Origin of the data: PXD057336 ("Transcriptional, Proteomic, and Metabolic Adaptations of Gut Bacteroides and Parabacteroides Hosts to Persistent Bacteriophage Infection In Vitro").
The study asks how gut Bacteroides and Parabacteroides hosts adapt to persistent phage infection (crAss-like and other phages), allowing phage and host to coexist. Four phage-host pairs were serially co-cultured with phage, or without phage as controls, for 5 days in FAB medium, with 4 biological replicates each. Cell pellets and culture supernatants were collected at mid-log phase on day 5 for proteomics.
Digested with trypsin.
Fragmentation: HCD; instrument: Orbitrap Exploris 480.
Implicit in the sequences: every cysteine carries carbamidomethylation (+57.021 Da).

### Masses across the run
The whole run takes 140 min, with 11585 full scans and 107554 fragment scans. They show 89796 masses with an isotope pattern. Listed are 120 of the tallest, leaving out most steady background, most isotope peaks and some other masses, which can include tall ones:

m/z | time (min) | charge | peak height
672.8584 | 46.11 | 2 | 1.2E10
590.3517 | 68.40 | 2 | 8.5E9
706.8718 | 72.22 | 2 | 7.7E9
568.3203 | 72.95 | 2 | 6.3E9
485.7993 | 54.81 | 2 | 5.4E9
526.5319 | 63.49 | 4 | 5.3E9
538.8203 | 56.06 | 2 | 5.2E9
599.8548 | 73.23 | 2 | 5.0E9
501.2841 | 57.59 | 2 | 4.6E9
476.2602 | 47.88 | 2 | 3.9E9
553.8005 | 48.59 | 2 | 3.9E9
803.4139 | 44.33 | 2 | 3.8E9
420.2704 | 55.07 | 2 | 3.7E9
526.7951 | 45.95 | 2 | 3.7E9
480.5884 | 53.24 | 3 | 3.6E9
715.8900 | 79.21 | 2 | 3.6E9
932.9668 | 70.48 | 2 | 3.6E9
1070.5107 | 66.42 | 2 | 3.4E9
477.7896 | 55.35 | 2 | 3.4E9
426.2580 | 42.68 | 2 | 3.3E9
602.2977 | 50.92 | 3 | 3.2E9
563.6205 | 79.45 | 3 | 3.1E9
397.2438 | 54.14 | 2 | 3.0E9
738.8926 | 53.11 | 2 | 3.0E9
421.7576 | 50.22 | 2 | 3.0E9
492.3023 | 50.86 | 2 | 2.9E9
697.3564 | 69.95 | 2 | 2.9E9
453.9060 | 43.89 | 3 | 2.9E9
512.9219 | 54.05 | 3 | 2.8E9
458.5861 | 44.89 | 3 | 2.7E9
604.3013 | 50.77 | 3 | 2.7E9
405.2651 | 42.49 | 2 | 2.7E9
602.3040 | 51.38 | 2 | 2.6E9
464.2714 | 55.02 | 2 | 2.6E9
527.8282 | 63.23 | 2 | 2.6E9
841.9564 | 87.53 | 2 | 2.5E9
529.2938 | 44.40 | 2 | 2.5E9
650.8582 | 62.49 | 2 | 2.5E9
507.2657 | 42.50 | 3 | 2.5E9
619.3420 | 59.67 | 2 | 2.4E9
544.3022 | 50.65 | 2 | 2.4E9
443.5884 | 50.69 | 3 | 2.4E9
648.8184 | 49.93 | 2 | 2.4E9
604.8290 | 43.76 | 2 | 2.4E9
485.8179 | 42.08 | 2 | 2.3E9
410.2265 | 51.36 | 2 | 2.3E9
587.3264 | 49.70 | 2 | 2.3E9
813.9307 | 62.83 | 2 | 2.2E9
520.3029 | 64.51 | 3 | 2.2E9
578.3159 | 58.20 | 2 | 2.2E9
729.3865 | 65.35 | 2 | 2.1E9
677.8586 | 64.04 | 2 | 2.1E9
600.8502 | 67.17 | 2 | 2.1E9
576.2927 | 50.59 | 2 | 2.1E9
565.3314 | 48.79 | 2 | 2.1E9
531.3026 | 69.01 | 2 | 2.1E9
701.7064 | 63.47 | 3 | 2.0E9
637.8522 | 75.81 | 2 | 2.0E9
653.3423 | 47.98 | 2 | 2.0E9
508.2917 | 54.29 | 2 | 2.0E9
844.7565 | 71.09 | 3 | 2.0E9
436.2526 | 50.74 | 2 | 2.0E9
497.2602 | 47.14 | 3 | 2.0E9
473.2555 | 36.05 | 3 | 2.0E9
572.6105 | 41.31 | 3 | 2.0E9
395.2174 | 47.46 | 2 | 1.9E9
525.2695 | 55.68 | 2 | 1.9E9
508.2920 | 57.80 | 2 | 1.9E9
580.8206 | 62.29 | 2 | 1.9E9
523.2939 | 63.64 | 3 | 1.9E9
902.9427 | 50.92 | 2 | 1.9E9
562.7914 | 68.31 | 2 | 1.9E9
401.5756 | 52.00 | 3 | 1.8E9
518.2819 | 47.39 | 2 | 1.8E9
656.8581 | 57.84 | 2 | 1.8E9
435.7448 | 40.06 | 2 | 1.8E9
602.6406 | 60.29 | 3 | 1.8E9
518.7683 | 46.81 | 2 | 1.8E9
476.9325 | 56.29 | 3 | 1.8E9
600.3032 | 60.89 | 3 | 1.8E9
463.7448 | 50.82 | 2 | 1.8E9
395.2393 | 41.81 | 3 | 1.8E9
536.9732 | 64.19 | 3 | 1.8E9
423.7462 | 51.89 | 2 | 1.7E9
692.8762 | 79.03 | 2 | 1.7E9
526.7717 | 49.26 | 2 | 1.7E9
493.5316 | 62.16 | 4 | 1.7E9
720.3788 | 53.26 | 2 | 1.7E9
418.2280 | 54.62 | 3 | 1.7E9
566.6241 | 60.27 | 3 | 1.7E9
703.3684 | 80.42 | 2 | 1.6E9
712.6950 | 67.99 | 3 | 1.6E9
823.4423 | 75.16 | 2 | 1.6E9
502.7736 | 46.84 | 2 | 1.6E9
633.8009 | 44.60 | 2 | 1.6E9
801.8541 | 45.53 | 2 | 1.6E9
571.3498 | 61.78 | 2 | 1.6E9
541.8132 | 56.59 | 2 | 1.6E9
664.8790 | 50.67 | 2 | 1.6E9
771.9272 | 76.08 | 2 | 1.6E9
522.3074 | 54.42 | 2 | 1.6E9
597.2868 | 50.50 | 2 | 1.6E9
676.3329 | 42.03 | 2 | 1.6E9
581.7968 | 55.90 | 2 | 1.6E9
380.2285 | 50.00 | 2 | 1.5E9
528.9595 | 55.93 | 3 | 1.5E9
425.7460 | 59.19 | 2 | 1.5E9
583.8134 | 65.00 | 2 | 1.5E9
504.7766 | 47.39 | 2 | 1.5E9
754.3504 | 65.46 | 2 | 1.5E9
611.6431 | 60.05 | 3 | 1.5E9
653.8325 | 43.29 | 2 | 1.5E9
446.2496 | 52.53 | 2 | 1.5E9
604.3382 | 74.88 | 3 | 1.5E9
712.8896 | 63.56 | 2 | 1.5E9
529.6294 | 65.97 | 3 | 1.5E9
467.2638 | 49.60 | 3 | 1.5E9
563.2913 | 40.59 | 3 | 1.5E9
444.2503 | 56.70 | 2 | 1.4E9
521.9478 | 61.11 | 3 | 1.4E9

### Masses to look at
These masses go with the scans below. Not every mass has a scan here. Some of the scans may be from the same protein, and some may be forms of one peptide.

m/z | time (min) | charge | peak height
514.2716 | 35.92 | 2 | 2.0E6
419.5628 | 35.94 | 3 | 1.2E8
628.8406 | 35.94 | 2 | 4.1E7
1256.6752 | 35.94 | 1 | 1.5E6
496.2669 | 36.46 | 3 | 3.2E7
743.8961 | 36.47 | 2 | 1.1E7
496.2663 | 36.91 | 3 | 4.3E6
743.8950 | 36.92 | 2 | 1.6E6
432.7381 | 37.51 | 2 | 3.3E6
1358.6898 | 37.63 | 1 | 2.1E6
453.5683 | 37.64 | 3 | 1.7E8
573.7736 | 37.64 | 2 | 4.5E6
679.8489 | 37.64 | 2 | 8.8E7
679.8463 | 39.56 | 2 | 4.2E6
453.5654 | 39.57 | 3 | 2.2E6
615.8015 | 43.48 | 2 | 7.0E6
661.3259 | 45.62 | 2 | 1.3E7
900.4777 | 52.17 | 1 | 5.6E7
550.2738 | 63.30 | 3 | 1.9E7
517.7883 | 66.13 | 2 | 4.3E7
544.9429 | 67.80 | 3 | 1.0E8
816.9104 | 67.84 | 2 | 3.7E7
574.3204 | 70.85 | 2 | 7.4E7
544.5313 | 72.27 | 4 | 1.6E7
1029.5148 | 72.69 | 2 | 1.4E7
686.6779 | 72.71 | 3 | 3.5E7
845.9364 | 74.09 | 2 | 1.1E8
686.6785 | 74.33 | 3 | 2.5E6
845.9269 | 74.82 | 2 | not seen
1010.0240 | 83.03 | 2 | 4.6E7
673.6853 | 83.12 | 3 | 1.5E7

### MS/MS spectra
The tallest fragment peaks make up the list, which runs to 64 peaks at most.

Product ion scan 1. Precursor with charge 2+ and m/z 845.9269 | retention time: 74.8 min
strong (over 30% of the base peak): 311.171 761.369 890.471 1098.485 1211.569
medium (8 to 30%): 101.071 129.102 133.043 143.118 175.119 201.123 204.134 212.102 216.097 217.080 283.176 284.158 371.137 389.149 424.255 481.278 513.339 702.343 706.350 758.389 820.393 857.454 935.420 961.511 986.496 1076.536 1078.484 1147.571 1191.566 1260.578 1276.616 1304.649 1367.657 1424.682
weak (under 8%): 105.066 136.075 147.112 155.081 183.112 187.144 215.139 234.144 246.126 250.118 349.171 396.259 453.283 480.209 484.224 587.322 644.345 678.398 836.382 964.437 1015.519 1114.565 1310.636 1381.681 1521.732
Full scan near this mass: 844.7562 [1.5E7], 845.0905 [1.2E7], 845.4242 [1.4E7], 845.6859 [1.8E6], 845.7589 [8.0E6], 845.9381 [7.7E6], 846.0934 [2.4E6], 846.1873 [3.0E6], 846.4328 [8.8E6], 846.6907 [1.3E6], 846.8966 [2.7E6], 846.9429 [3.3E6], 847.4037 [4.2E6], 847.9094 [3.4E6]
Possible peptides:
* VTTLEADAPDYVLQR (prob. 0.90)
Protein: Aminoglycoside phosphotransferase family protein (DWZ32_09530, A0AB37M9Q6, Bacteroides intestinalis)
Peak assignments: {"imm(Q)": 101.07, "imm(Y)": 136.08, "y1": 175.12, "b2-H2O": 183.11, "b2": 201.12, "b3-H2O": 284.16, "y5": 678.40, "y7": 890.47, "y8": 961.51, "y9": 1076.54, "y10": 1147.57, "y11": 1276.62}
Likely co-fragmented peptide: GLPGGVIYDNPYAAER, charge 2, m/z 846.43; its peaks: b6 481.28, y6 706.35, y7 820.39, y8 935.42, b10 986.50, y9 1098.49, y10 1211.57, y11 1310.64, y12 1367.66, y13 1424.68, y14 1521.73

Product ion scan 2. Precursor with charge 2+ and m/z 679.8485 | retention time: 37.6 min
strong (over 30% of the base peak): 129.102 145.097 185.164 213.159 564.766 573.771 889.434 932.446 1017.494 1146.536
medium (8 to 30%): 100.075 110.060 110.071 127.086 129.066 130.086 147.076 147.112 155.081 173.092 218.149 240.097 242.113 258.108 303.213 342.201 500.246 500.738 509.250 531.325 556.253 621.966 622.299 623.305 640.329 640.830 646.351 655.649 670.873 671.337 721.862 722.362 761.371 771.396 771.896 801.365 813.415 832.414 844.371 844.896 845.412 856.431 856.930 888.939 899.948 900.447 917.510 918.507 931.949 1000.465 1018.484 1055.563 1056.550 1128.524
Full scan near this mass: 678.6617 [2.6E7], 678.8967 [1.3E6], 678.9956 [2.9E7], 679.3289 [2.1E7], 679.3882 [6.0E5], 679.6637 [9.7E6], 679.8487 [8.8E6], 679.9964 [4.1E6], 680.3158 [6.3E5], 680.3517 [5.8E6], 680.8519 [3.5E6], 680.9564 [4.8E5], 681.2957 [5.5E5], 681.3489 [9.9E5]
Possible peptides:
* LVEQGADDIDRK (prob. 0.99)
Protein: Aminoglycoside phosphotransferase family protein (DWZ32_09530, A0AB37M9Q6, Bacteroides intestinalis)
Peak assignments: {"internal GA": 129.07, "y1-H2O": 129.10, "y1-NH3": 130.09, "y1": 147.11, "a2": 185.16, "b2": 213.16, "internal EQ-H2O": 240.10, "internal EQ": 258.11, "y2": 303.21, "b3": 342.20, "y9-H2O++": 500.25, "y9-NH3++": 500.74, "y9++": 509.25, "y4": 531.33, "y10-H2O++": 564.77, "y10++": 573.77, "y11++": 623.31, "y5": 646.35, "precursor-NH3++": 671.34, "y6": 761.37, "y7": 832.41, "y8": 889.43, "y9-NH3": 1000.47, "y9": 1017.49, "y10-H2O": 1128.52, "y10": 1146.54}

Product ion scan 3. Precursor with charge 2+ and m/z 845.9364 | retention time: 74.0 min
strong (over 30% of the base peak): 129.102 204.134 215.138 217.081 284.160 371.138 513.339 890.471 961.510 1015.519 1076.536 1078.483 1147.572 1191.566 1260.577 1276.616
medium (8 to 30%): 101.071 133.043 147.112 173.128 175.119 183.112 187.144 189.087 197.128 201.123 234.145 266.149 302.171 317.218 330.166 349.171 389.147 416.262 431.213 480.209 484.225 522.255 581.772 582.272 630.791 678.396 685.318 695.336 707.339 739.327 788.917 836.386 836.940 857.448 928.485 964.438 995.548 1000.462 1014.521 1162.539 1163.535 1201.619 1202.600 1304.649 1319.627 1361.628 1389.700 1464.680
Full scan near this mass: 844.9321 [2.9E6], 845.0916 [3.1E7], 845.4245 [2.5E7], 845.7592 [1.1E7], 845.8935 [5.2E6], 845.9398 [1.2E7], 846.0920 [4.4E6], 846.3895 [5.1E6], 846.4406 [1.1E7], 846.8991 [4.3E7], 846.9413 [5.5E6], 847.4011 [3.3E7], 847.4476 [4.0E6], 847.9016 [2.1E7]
Same precursor as scan 1. Shared peaks include scan 1's b2, y1, y5, y7, y8, y9, y10 and y11.
Possible peptides:
* VTTLEADAPDYVLQR (prob. 0.99)
Protein: Aminoglycoside phosphotransferase family protein (DWZ32_09530, A0AB37M9Q6, Bacteroides intestinalis)
Peak assignments: {"imm(Q)": 101.07, "a2": 173.13, "y1": 175.12, "b2-H2O": 183.11, "b2": 201.12, "b3-H2O": 284.16, "b3": 302.17, "y3": 416.26, "y5": 678.40, "y7": 890.47, "y8": 961.51, "y9": 1076.54, "y10": 1147.57, "y11": 1276.62, "y12": 1389.70}
Likely co-fragmented peptide: EVCLLNQENIMDSK, charge 2, m/z 846.90; its peaks: y1 147.11, y2 234.15, y3 349.17, b3 389.15, y4 480.21, y6 707.34, y7 836.39, y8 964.44, y9 1078.48, y10 1191.57, y11 1304.65, y12 1464.68

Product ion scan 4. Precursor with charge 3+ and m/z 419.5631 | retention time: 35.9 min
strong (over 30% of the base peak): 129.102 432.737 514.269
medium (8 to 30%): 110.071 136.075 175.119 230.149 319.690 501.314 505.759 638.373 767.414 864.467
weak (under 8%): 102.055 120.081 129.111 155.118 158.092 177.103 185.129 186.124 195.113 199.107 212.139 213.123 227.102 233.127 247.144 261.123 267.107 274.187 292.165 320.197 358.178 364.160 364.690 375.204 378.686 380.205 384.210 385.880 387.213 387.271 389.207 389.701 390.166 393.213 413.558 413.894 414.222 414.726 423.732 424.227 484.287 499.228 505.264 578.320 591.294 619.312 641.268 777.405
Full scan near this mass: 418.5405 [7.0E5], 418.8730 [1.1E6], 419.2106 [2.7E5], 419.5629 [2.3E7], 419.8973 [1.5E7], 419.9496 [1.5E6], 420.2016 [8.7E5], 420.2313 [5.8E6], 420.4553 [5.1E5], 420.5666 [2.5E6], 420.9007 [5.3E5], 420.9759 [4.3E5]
Possible peptides:
* TKYPEHNLVR (prob. 0.99)
Protein: Aminoglycoside phosphotransferase family protein (DWZ32_09530, A0AB37M9Q6, Bacteroides intestinalis)
Peak assignments: {"imm(E)": 102.06, "imm(H)": 110.07, "imm(Y)": 136.08, "y1-NH3": 158.09, "y1": 175.12, "internal PE-CO": 199.11, "b2-H2O": 212.14, "b2-NH3": 213.12, "internal PE": 227.10, "b2": 230.15, "internal YP-CO": 233.13, "internal YP": 261.12, "internal EH": 267.11, "y2": 274.19, "internal KY": 292.17, "y5++": 319.69, "internal PEH": 364.16, "b3-H2O": 375.20, "b6++": 378.69, "y6++": 384.21, "y9+++": 385.88, "y3": 387.27, "internal YPE": 390.17, "b3": 393.21, "precursor-H2O+++": 413.56, "precursor-H2O+++ isotope": 413.89, "y7-H2O++": 423.73, "y7-NH3++": 424.23, "y7++": 432.74, "y4-NH3": 484.29, "y4": 501.31, "y8-H2O++": 505.26, "y8-NH3++": 505.76, "y8++": 514.27, "y9++": 578.32, "b5": 619.31, "y5": 638.37, "y6": 767.41, "y7": 864.47}

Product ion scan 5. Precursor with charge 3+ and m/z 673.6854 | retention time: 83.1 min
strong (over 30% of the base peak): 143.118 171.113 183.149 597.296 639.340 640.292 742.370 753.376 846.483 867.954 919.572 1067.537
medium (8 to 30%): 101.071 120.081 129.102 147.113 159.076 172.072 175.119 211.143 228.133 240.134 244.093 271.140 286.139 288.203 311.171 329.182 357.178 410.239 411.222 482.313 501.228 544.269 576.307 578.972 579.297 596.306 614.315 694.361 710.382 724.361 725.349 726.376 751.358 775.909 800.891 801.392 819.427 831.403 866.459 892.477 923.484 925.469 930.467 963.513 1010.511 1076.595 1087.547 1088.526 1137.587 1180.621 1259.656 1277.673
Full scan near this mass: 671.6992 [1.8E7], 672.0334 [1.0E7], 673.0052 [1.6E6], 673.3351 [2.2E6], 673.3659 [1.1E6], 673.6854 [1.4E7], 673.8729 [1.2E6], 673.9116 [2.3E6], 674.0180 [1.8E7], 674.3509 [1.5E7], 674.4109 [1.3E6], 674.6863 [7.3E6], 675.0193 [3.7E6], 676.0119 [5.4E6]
Possible peptides:
* GTVNEIQPLGSGLINDTYK (prob. 0.99)
Protein: Aminoglycoside phosphotransferase family protein (DWZ32_09530, A0AB37M9Q6, Bacteroides intestinalis)
Peak assignments: {"imm(Q)": 101.07, "y1-H2O": 129.10, "y1": 147.11, "b2": 159.08, "b3-H2O": 240.13, "internal NEI": 357.18, "y3": 411.22, "b5": 501.23, "b6-H2O": 596.31, "b6": 614.32, "y12++": 639.34, "y5": 640.29, "y13-H2O++": 694.36, "b7-H2O": 724.36, "b7-NH3": 725.35, "b7": 742.37, "y6": 753.38, "y7": 866.46, "y8": 923.48, "y9": 1010.51, "y10": 1067.54, "y11": 1180.62, "y12-H2O": 1259.66, "y12": 1277.67}
Likely co-fragmented peptide: AVDPSVADKANELISTYAR, charge 3, m/z 674.01; its peaks: b2 171.11, y1 175.12, b3 286.14, y5 597.30, y6 710.38, y10 1137.59

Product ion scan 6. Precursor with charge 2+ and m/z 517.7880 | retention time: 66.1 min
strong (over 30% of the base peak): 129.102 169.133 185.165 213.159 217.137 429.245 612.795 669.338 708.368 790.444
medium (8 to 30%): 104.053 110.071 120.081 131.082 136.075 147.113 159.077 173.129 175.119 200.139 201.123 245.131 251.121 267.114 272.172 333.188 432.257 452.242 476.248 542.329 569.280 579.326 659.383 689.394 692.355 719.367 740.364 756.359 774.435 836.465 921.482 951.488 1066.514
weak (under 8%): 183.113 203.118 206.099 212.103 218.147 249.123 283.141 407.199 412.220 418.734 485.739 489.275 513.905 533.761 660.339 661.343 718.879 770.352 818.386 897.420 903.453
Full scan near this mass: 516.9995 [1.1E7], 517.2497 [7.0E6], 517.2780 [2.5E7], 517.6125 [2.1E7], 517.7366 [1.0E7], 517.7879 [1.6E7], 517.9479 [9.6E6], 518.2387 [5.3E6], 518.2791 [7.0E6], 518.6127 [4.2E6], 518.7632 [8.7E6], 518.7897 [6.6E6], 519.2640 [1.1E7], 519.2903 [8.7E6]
Possible peptides:
* IMTFIPNAK (prob. 0.99)
Protein: Aminoglycoside phosphotransferase family protein (DWZ32_09530, A0AB37M9Q6, Bacteroides intestinalis)
Peak assignments: {"imm(M)": 104.05, "imm(F)": 120.08, "y1-H2O": 129.10, "y1": 147.11, "y2-H2O": 200.14, "y2-NH3": 201.12, "a2": 217.14, "y2": 218.15, "b2": 245.13, "internal PNA": 283.14, "y4-NH3": 412.22, "y4": 429.25, "y8-H2O++": 452.24, "y5": 542.33, "y6": 689.39, "y7": 790.44, "y8": 921.48}
Likely co-fragmented peptide: LVLSADDKEFVGTR, charge 3, m/z 517.28; its peaks: y1 175.12, b2 213.16, y3 333.19, y4 432.26, y5 579.33, y6 708.37, y7 836.47, y8 951.49, y9 1066.51

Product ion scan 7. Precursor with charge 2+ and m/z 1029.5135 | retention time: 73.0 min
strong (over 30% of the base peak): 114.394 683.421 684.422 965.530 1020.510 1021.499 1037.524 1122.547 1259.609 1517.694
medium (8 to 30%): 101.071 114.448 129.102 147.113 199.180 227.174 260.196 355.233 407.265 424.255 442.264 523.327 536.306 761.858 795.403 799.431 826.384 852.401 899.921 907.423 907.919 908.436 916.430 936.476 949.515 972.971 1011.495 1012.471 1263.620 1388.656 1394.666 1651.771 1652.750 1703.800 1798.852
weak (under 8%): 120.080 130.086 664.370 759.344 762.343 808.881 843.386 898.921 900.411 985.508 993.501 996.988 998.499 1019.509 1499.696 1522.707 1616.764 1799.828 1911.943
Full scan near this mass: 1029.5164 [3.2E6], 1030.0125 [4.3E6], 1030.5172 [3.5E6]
Possible peptides:
* LLQSVEEHTPEMQEFIK (prob. 0.99)
Protein: Aminoglycoside phosphotransferase family protein (DWZ32_09530, A0AB37M9Q6, Bacteroides intestinalis)
Peak assignments: {"imm(Q)": 101.07, "imm(F)": 120.08, "y1-H2O": 129.10, "y1-NH3": 130.09, "y1": 147.11, "a2": 199.18, "b2": 227.17, "y2": 260.20, "b3": 355.23, "y3": 407.27, "b4-H2O": 424.26, "b4": 442.26, "b5-H2O": 523.33, "y4": 536.31, "y5": 664.37, "y12++": 759.34, "b13++": 761.86, "y6": 795.40, "b7": 799.43, "y13++": 808.88, "b14++": 826.38, "y14-H2O++": 843.39, "y14++": 852.40, "b15++": 899.92, "y7-NH3": 907.42, "y15-NH3++": 907.92, "y15++": 916.43, "b8": 936.48, "y16++": 972.97, "b9-H2O": 1019.51, "precursor-H2O++": 1020.51, "y8": 1021.50, "b9": 1037.52, "y9": 1122.55, "y10": 1259.61, "b11": 1263.62, "y11": 1388.66, "b12": 1394.67, "y12-H2O": 1499.70, "y12": 1517.69, "b13": 1522.71, "y13": 1616.76, "b14": 1651.77, "y14": 1703.80, "b15": 1798.85}

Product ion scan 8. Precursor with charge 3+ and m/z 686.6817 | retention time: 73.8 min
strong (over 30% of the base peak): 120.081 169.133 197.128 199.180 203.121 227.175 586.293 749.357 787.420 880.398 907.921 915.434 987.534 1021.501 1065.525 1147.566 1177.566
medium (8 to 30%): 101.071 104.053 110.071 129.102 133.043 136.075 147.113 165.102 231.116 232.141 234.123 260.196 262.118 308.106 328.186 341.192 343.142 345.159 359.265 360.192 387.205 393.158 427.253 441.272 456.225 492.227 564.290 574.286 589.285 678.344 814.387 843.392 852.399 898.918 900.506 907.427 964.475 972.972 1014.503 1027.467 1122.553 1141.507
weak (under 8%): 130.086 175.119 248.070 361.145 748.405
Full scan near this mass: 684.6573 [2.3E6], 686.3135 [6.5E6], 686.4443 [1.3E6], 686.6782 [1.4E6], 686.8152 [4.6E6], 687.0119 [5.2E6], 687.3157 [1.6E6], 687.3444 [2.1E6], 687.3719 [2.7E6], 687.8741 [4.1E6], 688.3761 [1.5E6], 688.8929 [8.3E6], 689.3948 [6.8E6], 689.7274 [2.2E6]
The same neutral mass as scan 7, at another charge. Recurring here: scan 7's b2, y1, y2, y8, y9, y14++ and y16++.
Possible peptides:
* LLQSVEEHTPEMQEFIK (prob. 0.90)
Protein: Aminoglycoside phosphotransferase family protein (DWZ32_09530, A0AB37M9Q6, Bacteroides intestinalis)
Peak assignments: {"imm(Q)": 101.07, "imm(M)": 104.05, "imm(H)": 110.07, "imm(F)": 120.08, "y1-H2O": 129.10, "y1-NH3": 130.09, "y1": 147.11, "a2": 199.18, "b2": 227.18, "y2": 260.20, "y14-H2O++": 843.39, "y14++": 852.40, "y7-NH3": 907.43, "y15-NH3++": 907.92, "y16++": 972.97, "y8": 1021.50, "y9": 1122.55}
Likely co-fragmented peptide: MVNFMYPAADGR, charge 2, m/z 686.31; its peaks: y1 175.12, b2 231.12, y2 232.14, b3 345.16, b4 492.23, y6 586.29, y7 749.36, y8 880.40, y9 1027.47, y10 1141.51

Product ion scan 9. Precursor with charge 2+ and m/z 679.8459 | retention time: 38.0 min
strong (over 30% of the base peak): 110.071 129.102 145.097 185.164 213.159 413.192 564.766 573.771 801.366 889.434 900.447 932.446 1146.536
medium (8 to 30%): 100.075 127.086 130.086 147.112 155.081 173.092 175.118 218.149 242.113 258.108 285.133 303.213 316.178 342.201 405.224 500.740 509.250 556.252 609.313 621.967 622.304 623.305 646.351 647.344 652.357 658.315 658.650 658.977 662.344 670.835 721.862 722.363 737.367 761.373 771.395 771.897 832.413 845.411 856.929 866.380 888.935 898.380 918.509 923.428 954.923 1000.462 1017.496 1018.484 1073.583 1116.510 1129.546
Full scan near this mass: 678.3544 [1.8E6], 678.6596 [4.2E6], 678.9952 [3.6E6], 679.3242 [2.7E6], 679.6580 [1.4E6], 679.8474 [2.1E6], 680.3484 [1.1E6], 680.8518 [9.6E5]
The same precursor as scan 2 and at about the same time. The peaks in common include that scan's y6, y7, y8, y9, y9++, y10, y10++ and y11++.
Possible peptides:
* LVEQGADDIDRK (prob. 0.99)
Protein: Aminoglycoside phosphotransferase family protein (DWZ32_09530, A0AB37M9Q6, Bacteroides intestinalis)
Peak assignments: {"y1-H2O": 129.10, "y1-NH3": 130.09, "y1": 147.11, "a2": 185.16, "b2": 213.16, "y2": 303.21, "b3": 342.20, "y9-NH3++": 500.74, "y9++": 509.25, "y10-H2O++": 564.77, "y10++": 573.77, "y11++": 623.31, "y5": 646.35, "y6": 761.37, "y7": 832.41, "y8": 889.43, "y9-NH3": 1000.46, "y9": 1017.50, "y10": 1146.54}

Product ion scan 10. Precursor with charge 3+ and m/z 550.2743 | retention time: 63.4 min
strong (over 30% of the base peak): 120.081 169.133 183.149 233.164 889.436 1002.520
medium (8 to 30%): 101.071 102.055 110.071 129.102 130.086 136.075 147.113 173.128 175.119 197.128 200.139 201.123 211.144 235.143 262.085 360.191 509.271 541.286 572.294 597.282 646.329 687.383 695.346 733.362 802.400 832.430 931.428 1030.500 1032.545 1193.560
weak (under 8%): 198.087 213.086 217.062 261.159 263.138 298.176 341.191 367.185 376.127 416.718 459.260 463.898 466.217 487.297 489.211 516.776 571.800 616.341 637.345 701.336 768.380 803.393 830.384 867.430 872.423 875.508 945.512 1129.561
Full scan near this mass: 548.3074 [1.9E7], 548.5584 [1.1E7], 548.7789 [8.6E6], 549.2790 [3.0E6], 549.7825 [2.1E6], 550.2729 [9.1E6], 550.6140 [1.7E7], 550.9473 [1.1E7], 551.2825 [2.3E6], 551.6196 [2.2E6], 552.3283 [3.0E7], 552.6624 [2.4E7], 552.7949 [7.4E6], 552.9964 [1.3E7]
Possible peptides:
* M(ox)NNLQSIVSHFNTK (prob. 0.99)
Protein: Aminoglycoside phosphotransferase family protein (DWZ32_09530, A0AB37M9Q6, Bacteroides intestinalis)
Peak assignments: {"imm(Q)": 101.07, "imm(H)": 110.07, "imm(F)": 120.08, "y1-H2O": 129.10, "y1-NH3": 130.09, "y1": 147.11, "b2-CH4SO": 198.09, "b2": 262.09, "y6++": 367.19, "b3": 376.13, "y7++": 416.72, "b4": 489.21, "y4": 509.27, "y9++": 516.78, "y10-H2O++": 571.80, "y10-NH3++": 572.29, "y11++": 637.35, "y5": 646.33, "b12++": 701.34, "y6": 733.36, "y7": 832.43, "y8": 945.51, "y9": 1032.55}
Likely co-fragmented peptide: FIPVYVTENM(ox)VGHK, charge 3, m/z 550.61; its peaks: b2 261.16, y3 341.19, y7 830.38, y8 931.43, y9 1030.50, y10 1193.56

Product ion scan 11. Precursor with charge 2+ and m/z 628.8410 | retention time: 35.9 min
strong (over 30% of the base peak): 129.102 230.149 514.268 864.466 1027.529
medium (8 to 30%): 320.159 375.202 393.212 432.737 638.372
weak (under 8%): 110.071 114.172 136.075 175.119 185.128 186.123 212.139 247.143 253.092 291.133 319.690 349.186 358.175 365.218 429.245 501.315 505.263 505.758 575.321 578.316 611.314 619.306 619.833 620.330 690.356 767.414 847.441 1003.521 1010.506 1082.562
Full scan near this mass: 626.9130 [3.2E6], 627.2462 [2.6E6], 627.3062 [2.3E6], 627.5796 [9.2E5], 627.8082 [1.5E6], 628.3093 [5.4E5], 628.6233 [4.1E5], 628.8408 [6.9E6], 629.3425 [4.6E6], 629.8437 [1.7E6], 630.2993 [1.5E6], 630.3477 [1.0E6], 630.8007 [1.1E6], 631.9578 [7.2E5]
The same neutral mass as scan 4, in a different charge state and at about the same time. Shared peaks include that scan's y4, y5, y5++, y6, y7, y7++, y8++ and y9++.
Possible peptides:
* TKYPEHNLVR (prob. 0.99)
Protein: Aminoglycoside phosphotransferase family protein (DWZ32_09530, A0AB37M9Q6, Bacteroides intestinalis)
Peak assignments: {"imm(H)": 110.07, "imm(Y)": 136.08, "y1": 175.12, "b2-H2O": 212.14, "b2": 230.15, "y5++": 319.69, "a3": 365.22, "b3-H2O": 375.20, "b3": 393.21, "y7++": 432.74, "y4": 501.32, "y8-H2O++": 505.26, "y8-NH3++": 505.76, "y8++": 514.27, "y9++": 578.32, "b5": 619.31, "precursor-H2O++": 619.83, "precursor-NH3++": 620.33, "y5": 638.37, "internal PEHNLV": 690.36, "y6": 767.41, "y7-NH3": 847.44, "y7": 864.47, "y8-NH3": 1010.51, "y8": 1027.53, "b9": 1082.56}

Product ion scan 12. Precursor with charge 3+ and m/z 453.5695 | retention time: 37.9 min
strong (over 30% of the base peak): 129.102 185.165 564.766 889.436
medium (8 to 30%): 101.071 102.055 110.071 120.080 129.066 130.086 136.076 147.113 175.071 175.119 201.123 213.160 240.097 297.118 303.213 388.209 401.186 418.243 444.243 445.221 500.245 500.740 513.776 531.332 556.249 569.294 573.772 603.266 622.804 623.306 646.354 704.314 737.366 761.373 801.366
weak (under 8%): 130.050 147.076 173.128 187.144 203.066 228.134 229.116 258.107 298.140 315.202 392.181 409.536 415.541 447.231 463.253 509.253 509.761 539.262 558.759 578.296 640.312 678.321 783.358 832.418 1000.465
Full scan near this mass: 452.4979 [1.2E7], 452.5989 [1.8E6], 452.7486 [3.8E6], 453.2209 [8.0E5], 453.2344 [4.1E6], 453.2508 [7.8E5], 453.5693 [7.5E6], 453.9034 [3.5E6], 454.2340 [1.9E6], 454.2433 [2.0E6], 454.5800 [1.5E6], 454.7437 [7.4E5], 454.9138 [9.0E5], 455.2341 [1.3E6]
Same neutral mass as scan 2, at another charge and at about the same time. Recurring here: that scan's y2, y5, y6, y7, y8, y9++, y10++ and y11++.
Possible peptides:
* LVEQGADDIDRK (prob. 0.99)
Protein: Aminoglycoside phosphotransferase family protein (DWZ32_09530, A0AB37M9Q6, Bacteroides intestinalis)
Peak assignments: {"imm(Q)": 101.07, "imm(E)": 102.06, "internal GA": 129.07, "y1-H2O": 129.10, "y1-NH3": 130.09, "y1": 147.11, "a2": 185.17, "internal VE-CO": 201.12, "b2": 213.16, "internal VE": 229.12, "internal EQ-H2O": 240.10, "internal EQ": 258.11, "y2": 303.21, "y3": 418.24, "y8++": 445.22, "y9-H2O++": 500.25, "y9-NH3++": 500.74, "y9++": 509.25, "y10-H2O++": 564.77, "y10++": 573.77, "y11++": 623.31, "y5": 646.35, "y6": 761.37, "y7": 832.42, "y8": 889.44, "y9-NH3": 1000.47}
Likely co-fragmented peptide: IKDSLPTGSM(ox)HR, charge 3, m/z 453.23; its peaks: y1 175.12, b4 444.24, y5 603.27, y6 704.31, y7 801.37

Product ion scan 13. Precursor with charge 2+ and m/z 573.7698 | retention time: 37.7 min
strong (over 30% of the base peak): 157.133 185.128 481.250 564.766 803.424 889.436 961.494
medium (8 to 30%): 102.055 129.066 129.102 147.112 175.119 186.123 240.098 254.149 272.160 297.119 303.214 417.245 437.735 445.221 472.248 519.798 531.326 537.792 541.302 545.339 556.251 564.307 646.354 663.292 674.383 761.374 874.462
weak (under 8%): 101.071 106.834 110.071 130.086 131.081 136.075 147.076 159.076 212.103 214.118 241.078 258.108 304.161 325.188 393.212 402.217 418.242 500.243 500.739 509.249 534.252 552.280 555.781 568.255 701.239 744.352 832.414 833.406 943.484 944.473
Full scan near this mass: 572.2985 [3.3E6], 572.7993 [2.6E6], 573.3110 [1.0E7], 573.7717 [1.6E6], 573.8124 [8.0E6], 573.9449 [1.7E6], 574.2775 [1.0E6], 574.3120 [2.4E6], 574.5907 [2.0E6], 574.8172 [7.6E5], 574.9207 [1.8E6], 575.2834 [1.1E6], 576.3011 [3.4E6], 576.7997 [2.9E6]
Compared with scan 9, the neutral mass is about 212.15 Da lighter. The two peak together, so the shorter may have broken off the longer in the ion source. Recurring here: scan 9's y1, y2, y5, y6, y7, y8 and y9++.
Possible peptides:
* EQGADDIDRK (prob. 0.99)
Protein: Aminoglycoside phosphotransferase family protein (DWZ32_09530, A0AB37M9Q6, Bacteroides intestinalis)
Peak assignments: {"imm(Q)": 101.07, "a1": 102.06, "y1-H2O": 129.10, "y1-NH3": 130.09, "y1": 147.11, "b2-H2O": 240.10, "b2-NH3": 241.08, "b2": 258.11, "b3-H2O": 297.12, "y2": 303.21, "y3": 418.24, "y8++": 445.22, "y9-H2O++": 500.24, "y9-NH3++": 500.74, "y9++": 509.25, "y4": 531.33, "precursor-H2O++": 564.77, "y5": 646.35, "y6-NH3": 744.35, "y6": 761.37, "y7": 832.41, "y8": 889.44}

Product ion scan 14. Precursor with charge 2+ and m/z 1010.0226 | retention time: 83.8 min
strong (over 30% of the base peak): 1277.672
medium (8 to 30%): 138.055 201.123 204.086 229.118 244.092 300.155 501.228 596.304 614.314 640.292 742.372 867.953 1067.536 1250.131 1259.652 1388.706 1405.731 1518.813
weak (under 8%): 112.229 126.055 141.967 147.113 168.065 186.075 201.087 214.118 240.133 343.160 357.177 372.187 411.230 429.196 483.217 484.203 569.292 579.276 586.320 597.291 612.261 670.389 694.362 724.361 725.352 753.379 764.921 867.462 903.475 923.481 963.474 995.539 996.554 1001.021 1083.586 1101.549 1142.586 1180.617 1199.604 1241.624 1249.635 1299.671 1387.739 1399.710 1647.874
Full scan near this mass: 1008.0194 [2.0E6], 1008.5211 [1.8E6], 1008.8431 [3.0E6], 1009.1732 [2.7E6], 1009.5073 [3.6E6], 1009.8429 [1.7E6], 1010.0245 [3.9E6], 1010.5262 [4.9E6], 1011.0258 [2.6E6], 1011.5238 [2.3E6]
The same neutral mass as scan 5, at another charge. Shared peaks include scan 5's b7, y1, y5, y6, y8, y10, y11 and y12.
Possible peptides:
* GTVNEIQPLGSGLINDTYK (prob. 0.99)
Protein: Aminoglycoside phosphotransferase family protein (DWZ32_09530, A0AB37M9Q6, Bacteroides intestinalis)
Peak assignments: {"y1": 147.11, "internal TV": 201.12, "internal VN": 214.12, "b3-H2O": 240.13, "internal NE": 244.09, "internal VNE": 343.16, "internal NEI": 357.18, "b4": 372.19, "b5-H2O": 483.22, "b5-NH3": 484.20, "b5": 501.23, "a6": 586.32, "b6-H2O": 596.30, "b6-NH3": 597.29, "b6": 614.31, "y5": 640.29, "y13-H2O++": 694.36, "b7-H2O": 724.36, "b7-NH3": 725.35, "b7": 742.37, "y6": 753.38, "y8": 923.48, "precursor-H2O++": 1001.02, "y10": 1067.54, "y11": 1180.62, "b13-NH3": 1249.64, "y12-H2O": 1259.65, "y12": 1277.67, "y13-NH3": 1388.71, "y13": 1405.73, "y14": 1518.81}

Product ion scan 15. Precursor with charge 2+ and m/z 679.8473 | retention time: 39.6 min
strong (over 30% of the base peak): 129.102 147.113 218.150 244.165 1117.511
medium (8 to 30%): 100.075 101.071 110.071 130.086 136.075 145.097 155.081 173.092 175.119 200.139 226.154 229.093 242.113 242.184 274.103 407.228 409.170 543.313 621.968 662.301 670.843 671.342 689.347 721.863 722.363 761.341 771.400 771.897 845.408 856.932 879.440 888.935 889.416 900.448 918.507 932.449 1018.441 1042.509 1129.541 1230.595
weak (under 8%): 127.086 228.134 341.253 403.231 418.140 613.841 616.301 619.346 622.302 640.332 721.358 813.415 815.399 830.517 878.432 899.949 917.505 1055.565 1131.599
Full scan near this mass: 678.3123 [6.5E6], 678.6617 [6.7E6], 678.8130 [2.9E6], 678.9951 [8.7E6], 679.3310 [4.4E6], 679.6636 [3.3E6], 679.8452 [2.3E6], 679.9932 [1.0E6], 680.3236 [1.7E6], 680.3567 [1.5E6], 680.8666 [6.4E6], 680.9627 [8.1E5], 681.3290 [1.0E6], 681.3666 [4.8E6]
Possible peptides:
* KLVEQGADDIDR (prob. 0.99)
Protein: Aminoglycoside phosphotransferase family protein (DWZ32_09530, A0AB37M9Q6, Bacteroides intestinalis)
Peak assignments: {"imm(Q)": 101.07, "y1": 175.12, "b2": 242.18, "b3": 341.25, "y3": 403.23, "precursor-H2O++": 670.84, "y7": 761.34, "y9": 1018.44, "y10": 1117.51, "y11": 1230.60}

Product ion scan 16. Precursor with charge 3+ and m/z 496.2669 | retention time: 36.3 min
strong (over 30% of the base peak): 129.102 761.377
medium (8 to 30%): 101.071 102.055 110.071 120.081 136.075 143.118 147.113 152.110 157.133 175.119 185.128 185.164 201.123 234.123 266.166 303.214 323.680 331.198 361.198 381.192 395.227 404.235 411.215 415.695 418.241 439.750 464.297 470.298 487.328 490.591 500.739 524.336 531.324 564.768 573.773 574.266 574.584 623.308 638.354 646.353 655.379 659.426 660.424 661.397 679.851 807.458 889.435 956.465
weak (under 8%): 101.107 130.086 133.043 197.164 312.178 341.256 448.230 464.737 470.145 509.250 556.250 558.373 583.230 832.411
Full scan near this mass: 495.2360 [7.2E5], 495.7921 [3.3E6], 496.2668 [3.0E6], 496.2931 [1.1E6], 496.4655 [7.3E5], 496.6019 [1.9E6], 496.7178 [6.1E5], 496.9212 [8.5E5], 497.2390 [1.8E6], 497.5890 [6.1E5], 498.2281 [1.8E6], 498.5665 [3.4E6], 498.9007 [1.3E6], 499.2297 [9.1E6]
Compared with scan 12, the neutral mass is about 128.09 Da heavier. The peaks in common include that scan's y3, y5, y6, y7, y8, y9++, y10++ and y11++. Moved by the same mass: scan 12's b2 to 341.26 (b3 here).
Possible peptides:
* KLVEQGADDIDRK (prob. 0.99)
Protein: Aminoglycoside phosphotransferase family protein (DWZ32_09530, A0AB37M9Q6, Bacteroides intestinalis)
Peak assignments: {"imm(Q)": 101.07, "a1": 101.11, "imm(E)": 102.06, "y1-H2O": 129.10, "y1-NH3": 130.09, "y1": 147.11, "y2++": 152.11, "y4++": 266.17, "y2": 303.21, "y5++": 323.68, "b3": 341.26, "y6++": 381.19, "y3": 418.24, "b4": 470.30, "precursor-NH3+++": 490.59, "y9-NH3++": 500.74, "y9++": 509.25, "y4": 531.32, "y10-H2O++": 564.77, "y10++": 573.77, "y11++": 623.31, "b6-NH3": 638.35, "y5": 646.35, "b6": 655.38, "y12++": 679.85, "y6": 761.38, "y7": 832.41, "y8": 889.44, "b9": 956.47}

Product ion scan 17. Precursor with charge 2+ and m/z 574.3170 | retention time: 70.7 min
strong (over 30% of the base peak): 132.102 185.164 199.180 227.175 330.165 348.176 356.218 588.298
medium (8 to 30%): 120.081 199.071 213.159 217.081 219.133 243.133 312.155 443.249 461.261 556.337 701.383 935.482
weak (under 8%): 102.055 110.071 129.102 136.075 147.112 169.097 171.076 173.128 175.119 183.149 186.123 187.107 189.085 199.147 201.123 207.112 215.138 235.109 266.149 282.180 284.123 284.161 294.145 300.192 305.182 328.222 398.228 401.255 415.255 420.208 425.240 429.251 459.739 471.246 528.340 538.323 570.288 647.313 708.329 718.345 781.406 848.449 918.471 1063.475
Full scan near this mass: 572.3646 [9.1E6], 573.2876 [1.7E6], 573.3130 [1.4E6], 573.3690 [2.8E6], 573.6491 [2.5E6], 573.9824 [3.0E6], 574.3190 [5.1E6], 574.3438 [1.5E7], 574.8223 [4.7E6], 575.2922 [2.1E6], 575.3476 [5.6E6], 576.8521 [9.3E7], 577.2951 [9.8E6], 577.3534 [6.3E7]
Possible peptides:
* VLSFIPADTGK (prob. 0.90)
Protein: Aminoglycoside phosphotransferase family protein (DWZ32_09530, A0AB37M9Q6, Bacteroides intestinalis)
Peak assignments: {"imm(F)": 120.08, "y1-H2O": 129.10, "y1": 147.11, "a2": 185.16, "y2-H2O": 186.12, "y2-NH3": 187.11, "b2": 213.16, "b3-H2O": 282.18, "internal PAD": 284.12, "b3": 300.19, "y3": 305.18, "y4": 420.21, "b4-H2O": 429.25, "y6-H2O": 570.29, "y6": 588.30, "y7": 701.38, "y8": 848.45, "y9": 935.48}

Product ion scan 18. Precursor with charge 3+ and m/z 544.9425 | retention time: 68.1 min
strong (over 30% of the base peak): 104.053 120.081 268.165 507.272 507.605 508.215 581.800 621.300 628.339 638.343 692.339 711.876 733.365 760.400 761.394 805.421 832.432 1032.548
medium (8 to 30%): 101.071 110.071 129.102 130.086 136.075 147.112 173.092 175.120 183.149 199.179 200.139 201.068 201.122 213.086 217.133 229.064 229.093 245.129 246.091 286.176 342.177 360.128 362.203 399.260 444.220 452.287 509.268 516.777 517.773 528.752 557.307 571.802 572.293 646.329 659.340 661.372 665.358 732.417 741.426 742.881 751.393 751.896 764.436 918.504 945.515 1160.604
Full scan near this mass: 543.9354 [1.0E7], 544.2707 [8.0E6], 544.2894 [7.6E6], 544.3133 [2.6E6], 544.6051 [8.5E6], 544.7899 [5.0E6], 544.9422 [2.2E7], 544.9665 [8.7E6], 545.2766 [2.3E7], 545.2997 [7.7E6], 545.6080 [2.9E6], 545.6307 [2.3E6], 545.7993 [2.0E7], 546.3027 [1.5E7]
Relative to scan 10, the neutral mass is about 16.00 Da lighter. Shared peaks include scan 10's y1, y4, y5, y6, y7, y8, y9 and y9++. Moved by the same mass: scan 10's b2 to 246.09.
Possible peptides:
* MNNLQSIVSHFNTK (prob. 0.99)
Protein: Aminoglycoside phosphotransferase family protein (DWZ32_09530, A0AB37M9Q6, Bacteroides intestinalis)
Peak assignments: {"imm(Q)": 101.07, "imm(M)": 104.05, "imm(H)": 110.07, "imm(F)": 120.08, "y1-H2O": 129.10, "y1-NH3": 130.09, "y1": 147.11, "y3-NH3++": 173.09, "b2-NH3": 229.06, "b2": 246.09, "internal NNL": 342.18, "y3": 362.20, "y4": 509.27, "y9++": 516.78, "y10-H2O++": 571.80, "y10-NH3++": 572.29, "y11-H2O++": 628.34, "y5": 646.33, "y6": 733.37, "y13-NH3++": 742.88, "y13++": 751.39, "y13++ isotope": 751.90, "y7": 832.43, "y8": 945.52, "y9": 1032.55, "y10": 1160.60}
Likely co-fragmented peptide: ATILALGEM(ox)R, charge 2, m/z 545.80; its peaks: y1 175.12, b3 286.18, b4 399.26, y4 508.22, y5 621.30, y6 692.34, y7 805.42, y8 918.50

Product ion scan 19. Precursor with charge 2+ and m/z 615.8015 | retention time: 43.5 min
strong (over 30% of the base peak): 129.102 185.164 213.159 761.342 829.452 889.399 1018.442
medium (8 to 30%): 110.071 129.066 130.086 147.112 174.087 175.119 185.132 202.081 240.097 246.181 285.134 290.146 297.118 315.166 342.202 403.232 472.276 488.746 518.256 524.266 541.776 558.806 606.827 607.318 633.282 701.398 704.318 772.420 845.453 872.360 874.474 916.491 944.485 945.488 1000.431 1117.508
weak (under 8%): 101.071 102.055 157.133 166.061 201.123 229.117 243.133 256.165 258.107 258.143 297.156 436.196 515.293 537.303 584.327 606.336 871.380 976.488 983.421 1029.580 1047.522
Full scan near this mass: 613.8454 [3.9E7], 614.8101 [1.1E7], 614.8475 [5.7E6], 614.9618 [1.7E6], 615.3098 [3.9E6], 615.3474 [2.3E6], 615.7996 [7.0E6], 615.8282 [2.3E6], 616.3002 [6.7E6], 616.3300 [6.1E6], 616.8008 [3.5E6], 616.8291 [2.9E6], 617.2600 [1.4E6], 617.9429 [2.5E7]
Compared with scan 9, the neutral mass is about 128.09 Da lighter. The peaks in common include that scan's b2 and b3. Shifted by that mass: that scan's y2 to 175.12 (y1 here), y5 to 518.26 (y4 here), y6 to 633.28 (y5 here), y7 to 704.32 (y6 here), y8 to 761.34 (y7 here).
Possible peptides:
* LVEQGADDIDR (prob. 0.99)
Protein: Aminoglycoside phosphotransferase family protein (DWZ32_09530, A0AB37M9Q6, Bacteroides intestinalis)
Peak assignments: {"imm(Q)": 101.07, "imm(E)": 102.06, "internal GA": 129.07, "y1": 175.12, "a2": 185.16, "internal VE-CO": 201.12, "b2": 213.16, "internal VE": 229.12, "internal EQ-H2O": 240.10, "internal EQ": 258.11, "y2": 290.15, "b3": 342.20, "y3": 403.23, "y8-H2O++": 436.20, "y4": 518.26, "y5": 633.28, "y6": 704.32, "y7": 761.34, "y8": 889.40, "y9-H2O": 1000.43, "y9": 1018.44, "y10": 1117.51}
Likely co-fragmented peptide: NSLANMKPEVK, charge 2, m/z 615.83; its peaks: y1 147.11, b2 202.08, y2 246.18, b3 315.17, y4 472.28, y7 845.45, y8 916.49, y9 1029.58

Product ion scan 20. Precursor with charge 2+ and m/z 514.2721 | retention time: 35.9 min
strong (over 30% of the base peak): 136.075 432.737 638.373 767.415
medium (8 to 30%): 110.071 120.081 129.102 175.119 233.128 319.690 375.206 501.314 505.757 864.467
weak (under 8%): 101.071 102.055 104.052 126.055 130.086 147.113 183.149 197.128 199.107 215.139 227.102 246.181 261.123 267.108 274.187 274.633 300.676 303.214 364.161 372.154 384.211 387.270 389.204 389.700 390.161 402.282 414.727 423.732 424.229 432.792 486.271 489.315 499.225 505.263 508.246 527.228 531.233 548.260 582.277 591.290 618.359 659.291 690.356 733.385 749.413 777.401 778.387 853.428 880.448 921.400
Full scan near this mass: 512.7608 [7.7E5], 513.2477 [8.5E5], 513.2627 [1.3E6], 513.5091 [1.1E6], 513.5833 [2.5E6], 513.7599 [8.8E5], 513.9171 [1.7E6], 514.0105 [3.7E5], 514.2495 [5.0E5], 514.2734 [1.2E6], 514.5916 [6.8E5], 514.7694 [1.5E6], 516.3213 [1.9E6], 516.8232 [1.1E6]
Relative to scan 11, the neutral mass is about 229.14 Da lighter. The peaks in common include that scan's y1, y4, y5, y5++, y6, y7 and y7++. Moved by the same mass: scan 11's b5 to 390.16 (b3 here).
Possible peptides:
* YPEHNLVR (prob. 0.99)
Protein: Aminoglycoside phosphotransferase family protein (DWZ32_09530, A0AB37M9Q6, Bacteroides intestinalis)
Peak assignments: {"imm(E)": 102.06, "imm(H)": 110.07, "imm(Y)": 136.08, "y1": 175.12, "internal PE-CO": 199.11, "internal PE": 227.10, "a2": 233.13, "b2": 261.12, "internal EH": 267.11, "y2": 274.19, "y5++": 319.69, "internal PEH": 364.16, "b3-H2O": 372.15, "y6-H2O++": 375.21, "y6++": 384.21, "y3": 387.27, "b3": 390.16, "y7-H2O++": 423.73, "y7-NH3++": 424.23, "y7++": 432.74, "a4": 499.23, "y4": 501.31, "precursor-H2O++": 505.26, "precursor-NH3++": 505.76, "b4": 527.23, "internal PEHNL": 591.29, "y5": 638.37, "internal PEHNLV": 690.36, "y6": 767.42, "y7": 864.47}
Likely co-fragmented peptide: MRNEQFDESVKR, charge 3, m/z 513.58; its peaks: y2 303.21, y3 402.28, y4 489.32, b4 531.23, y5 618.36, b5 659.29, y6 733.39, y7 880.45

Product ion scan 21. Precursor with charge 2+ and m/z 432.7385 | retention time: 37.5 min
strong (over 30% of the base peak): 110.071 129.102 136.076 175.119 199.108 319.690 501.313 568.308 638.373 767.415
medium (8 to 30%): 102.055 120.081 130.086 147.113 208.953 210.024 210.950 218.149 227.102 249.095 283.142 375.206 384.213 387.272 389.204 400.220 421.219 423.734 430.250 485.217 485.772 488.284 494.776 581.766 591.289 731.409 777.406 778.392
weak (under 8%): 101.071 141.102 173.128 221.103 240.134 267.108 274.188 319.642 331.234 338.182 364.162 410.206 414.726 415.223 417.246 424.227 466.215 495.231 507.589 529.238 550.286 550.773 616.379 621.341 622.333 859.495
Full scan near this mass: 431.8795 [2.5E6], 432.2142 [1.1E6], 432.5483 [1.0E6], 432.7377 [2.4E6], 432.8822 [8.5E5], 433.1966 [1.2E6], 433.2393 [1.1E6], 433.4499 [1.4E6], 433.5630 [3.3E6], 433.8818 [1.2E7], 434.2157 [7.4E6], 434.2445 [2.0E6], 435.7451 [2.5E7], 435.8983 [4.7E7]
Against scan 20, this peptide measures about 163.07 Da lighter. Recurring here: that scan's y1, y2, y3, y4, y5, y5++, y6 and y6++. Moved by the same mass: scan 20's b4 to 364.16 (b3 here).
Possible peptides:
* PEHNLVR (prob. 0.99)
Protein: Aminoglycoside phosphotransferase family protein (DWZ32_09530, A0AB37M9Q6, Bacteroides intestinalis)
Peak assignments: {"imm(E)": 102.06, "imm(H)": 110.07, "y1": 175.12, "a2": 199.11, "b2": 227.10, "internal EH": 267.11, "y2": 274.19, "y5++": 319.69, "b3": 364.16, "y6-H2O++": 375.21, "y6++": 384.21, "y3": 387.27, "precursor-H2O++": 423.73, "precursor-NH3++": 424.23, "y4": 501.31, "b5": 591.29, "y5-NH3": 621.34, "y5": 638.37, "y6": 767.42}

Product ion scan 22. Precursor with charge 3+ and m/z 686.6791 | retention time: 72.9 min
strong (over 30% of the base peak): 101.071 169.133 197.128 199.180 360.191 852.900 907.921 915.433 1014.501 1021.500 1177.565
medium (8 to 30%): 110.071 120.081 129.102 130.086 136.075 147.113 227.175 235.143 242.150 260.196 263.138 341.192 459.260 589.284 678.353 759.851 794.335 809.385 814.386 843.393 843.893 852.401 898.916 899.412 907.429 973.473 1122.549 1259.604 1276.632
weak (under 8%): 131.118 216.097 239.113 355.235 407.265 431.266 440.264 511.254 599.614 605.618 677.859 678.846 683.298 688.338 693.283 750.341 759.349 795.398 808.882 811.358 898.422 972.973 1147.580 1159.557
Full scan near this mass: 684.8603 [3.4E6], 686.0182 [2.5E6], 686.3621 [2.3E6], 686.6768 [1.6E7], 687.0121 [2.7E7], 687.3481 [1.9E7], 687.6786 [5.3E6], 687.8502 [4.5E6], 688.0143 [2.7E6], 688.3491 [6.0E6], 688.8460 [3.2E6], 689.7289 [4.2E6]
The same neutral mass as scan 7, in a different charge state and at about the same time. The peaks in common include that scan's y6, y8, y9, y10, y12++, y13++, y14++ and y16++.
Possible peptides:
* LLQSVEEHTPEMQEFIK (prob. 0.99)
Protein: Aminoglycoside phosphotransferase family protein (DWZ32_09530, A0AB37M9Q6, Bacteroides intestinalis)
Peak assignments: {"imm(Q)": 101.07, "imm(H)": 110.07, "imm(F)": 120.08, "y1-H2O": 129.10, "y1-NH3": 130.09, "y1": 147.11, "a2": 199.18, "b2": 227.18, "y2": 260.20, "b3": 355.24, "y3": 407.27, "y8++": 511.25, "y12-H2O++": 750.34, "y12++": 759.35, "y12++ isotope": 759.85, "y6": 795.40, "y13++": 808.88, "y13++ isotope": 809.39, "y14-H2O++": 843.39, "y14-NH3++": 843.89, "y14++": 852.40, "y14++ isotope": 852.90, "y7-NH3": 907.43, "y15-NH3++": 907.92, "y16++": 972.97, "y16++ isotope": 973.47, "y8": 1021.50, "y9": 1122.55, "y10": 1259.60}

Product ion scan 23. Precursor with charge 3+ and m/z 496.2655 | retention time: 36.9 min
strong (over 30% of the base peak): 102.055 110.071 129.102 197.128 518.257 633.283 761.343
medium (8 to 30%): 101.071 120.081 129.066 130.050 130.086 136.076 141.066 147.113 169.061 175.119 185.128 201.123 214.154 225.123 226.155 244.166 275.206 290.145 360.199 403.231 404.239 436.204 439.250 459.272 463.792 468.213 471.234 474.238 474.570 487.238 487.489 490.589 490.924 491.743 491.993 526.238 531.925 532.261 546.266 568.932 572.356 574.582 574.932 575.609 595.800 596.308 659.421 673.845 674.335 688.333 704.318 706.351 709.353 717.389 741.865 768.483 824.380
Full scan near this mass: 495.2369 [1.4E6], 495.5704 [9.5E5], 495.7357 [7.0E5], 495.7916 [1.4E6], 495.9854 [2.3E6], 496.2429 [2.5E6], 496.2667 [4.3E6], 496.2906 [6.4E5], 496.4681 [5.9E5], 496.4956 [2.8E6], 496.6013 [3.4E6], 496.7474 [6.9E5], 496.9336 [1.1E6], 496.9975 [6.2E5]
Against scan 15, the neutral mass is about 128.09 Da heavier. Recurring here: that scan's y1, y3 and y7.
Possible peptides:
* KKLVEQGADDIDR (prob. 0.99)
Protein: Aminoglycoside phosphotransferase family protein (DWZ32_09530, A0AB37M9Q6, Bacteroides intestinalis)
Peak assignments: {"imm(Q)": 101.07, "imm(E)": 102.06, "b2++": 129.10, "y1": 175.12, "y2": 290.15, "y3": 403.23, "precursor-NH3+++": 490.59, "precursor-NH3+++ isotope": 490.92, "y4": 518.26, "y5": 633.28, "y6": 704.32, "y7": 761.34}

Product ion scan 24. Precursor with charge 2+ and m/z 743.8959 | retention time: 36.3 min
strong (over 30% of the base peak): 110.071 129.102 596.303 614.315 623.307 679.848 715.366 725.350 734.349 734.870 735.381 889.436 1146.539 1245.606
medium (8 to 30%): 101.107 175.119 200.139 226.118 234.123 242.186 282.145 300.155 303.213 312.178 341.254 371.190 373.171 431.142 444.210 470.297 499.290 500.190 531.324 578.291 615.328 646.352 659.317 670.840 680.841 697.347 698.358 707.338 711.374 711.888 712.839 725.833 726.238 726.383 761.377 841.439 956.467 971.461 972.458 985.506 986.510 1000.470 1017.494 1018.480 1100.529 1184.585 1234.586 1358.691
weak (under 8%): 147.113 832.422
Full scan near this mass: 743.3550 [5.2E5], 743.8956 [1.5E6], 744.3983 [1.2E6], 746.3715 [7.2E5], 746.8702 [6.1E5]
The same neutral mass as scan 16, in a different charge state and at about the same time. Recurring here: scan 16's y2, y4, y5, y6, y7, y8, y11++ and y12++.
Possible peptides:
* KLVEQGADDIDRK (prob. 0.99)
Protein: Aminoglycoside phosphotransferase family protein (DWZ32_09530, A0AB37M9Q6, Bacteroides intestinalis)
Peak assignments: {"a1": 101.11, "y1-H2O": 129.10, "y1": 147.11, "b2": 242.19, "y2": 303.21, "b3": 341.25, "b4": 470.30, "y4": 531.32, "y11++": 623.31, "y5": 646.35, "b12++": 670.84, "y12++": 679.85, "precursor-NH3++": 735.38, "y6": 761.38, "y7": 832.42, "b8": 841.44, "y8": 889.44, "b9": 956.47, "y9-NH3": 1000.47, "y9": 1017.49, "y10": 1146.54, "b11": 1184.59, "y11": 1245.61, "y12": 1358.69}

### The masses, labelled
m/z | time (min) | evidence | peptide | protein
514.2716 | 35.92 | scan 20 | YPEHNLVR | Aminoglycoside phosphotransferase family protein (A0AB37M9Q6)
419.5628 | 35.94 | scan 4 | TKYPEHNLVR | Aminoglycoside phosphotransferase family protein (A0AB37M9Q6)
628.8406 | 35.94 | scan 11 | TKYPEHNLVR | Aminoglycoside phosphotransferase family protein (A0AB37M9Q6)
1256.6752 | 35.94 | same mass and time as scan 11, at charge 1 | TKYPEHNLVR | Aminoglycoside phosphotransferase family protein (A0AB37M9Q6)
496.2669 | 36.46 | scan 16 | KLVEQGADDIDRK | Aminoglycoside phosphotransferase family protein (A0AB37M9Q6)
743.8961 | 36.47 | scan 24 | KLVEQGADDIDRK | Aminoglycoside phosphotransferase family protein (A0AB37M9Q6)
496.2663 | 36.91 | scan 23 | KKLVEQGADDIDR | Aminoglycoside phosphotransferase family protein (A0AB37M9Q6)
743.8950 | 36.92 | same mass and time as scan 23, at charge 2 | KKLVEQGADDIDR | Aminoglycoside phosphotransferase family protein (A0AB37M9Q6)
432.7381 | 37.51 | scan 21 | PEHNLVR | Aminoglycoside phosphotransferase family protein (A0AB37M9Q6)
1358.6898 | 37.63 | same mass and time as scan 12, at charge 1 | LVEQGADDIDRK | Aminoglycoside phosphotransferase family protein (A0AB37M9Q6)
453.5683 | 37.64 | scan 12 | LVEQGADDIDRK | Aminoglycoside phosphotransferase family protein (A0AB37M9Q6)
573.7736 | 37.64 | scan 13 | EQGADDIDRK | Aminoglycoside phosphotransferase family protein (A0AB37M9Q6)
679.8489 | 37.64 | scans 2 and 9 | LVEQGADDIDRK | Aminoglycoside phosphotransferase family protein (A0AB37M9Q6)
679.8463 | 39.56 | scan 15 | KLVEQGADDIDR | Aminoglycoside phosphotransferase family protein (A0AB37M9Q6)
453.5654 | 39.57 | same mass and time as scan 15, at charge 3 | KLVEQGADDIDR | Aminoglycoside phosphotransferase family protein (A0AB37M9Q6)
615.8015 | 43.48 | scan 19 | LVEQGADDIDR | Aminoglycoside phosphotransferase family protein (A0AB37M9Q6)
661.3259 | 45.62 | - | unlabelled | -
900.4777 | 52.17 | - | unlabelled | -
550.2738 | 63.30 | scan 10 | M(ox)NNLQSIVSHFNTK | Aminoglycoside phosphotransferase family protein (A0AB37M9Q6)
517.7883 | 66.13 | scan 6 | IMTFIPNAK | Aminoglycoside phosphotransferase family protein (A0AB37M9Q6)
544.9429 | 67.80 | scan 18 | MNNLQSIVSHFNTK | Aminoglycoside phosphotransferase family protein (A0AB37M9Q6)
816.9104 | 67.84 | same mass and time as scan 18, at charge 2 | MNNLQSIVSHFNTK | Aminoglycoside phosphotransferase family protein (A0AB37M9Q6)
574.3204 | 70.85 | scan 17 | VLSFIPADTGK | Aminoglycoside phosphotransferase family protein (A0AB37M9Q6)
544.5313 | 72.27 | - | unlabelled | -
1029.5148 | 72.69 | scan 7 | LLQSVEEHTPEMQEFIK | Aminoglycoside phosphotransferase family protein (A0AB37M9Q6)
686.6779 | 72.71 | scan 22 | LLQSVEEHTPEMQEFIK | Aminoglycoside phosphotransferase family protein (A0AB37M9Q6)
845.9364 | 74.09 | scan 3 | VTTLEADAPDYVLQR | Aminoglycoside phosphotransferase family protein (A0AB37M9Q6)
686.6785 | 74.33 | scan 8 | LLQSVEEHTPEMQEFIK | Aminoglycoside phosphotransferase family protein (A0AB37M9Q6)
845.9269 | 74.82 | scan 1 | VTTLEADAPDYVLQR | Aminoglycoside phosphotransferase family protein (A0AB37M9Q6)
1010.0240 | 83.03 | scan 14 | GTVNEIQPLGSGLINDTYK | Aminoglycoside phosphotransferase family protein (A0AB37M9Q6)
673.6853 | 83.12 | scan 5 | GTVNEIQPLGSGLINDTYK | Aminoglycoside phosphotransferase family protein (A0AB37M9Q6)

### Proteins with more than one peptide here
- Scans 1, 2, 3, 4, 5, 6, 7, 8, 9, 10, 11, 12, 13, 14, 15, 16, 17, 18, 19, 20, 21, 22, 23 and 24: 15 peptides of Aminoglycoside phosphotransferase family protein (DWZ32_09530, A0AB37M9Q6, Bacteroides intestinalis). These scans cover residues 1-48, 73-97, 109-117, 325-334 and 341-357 of its 361 residues.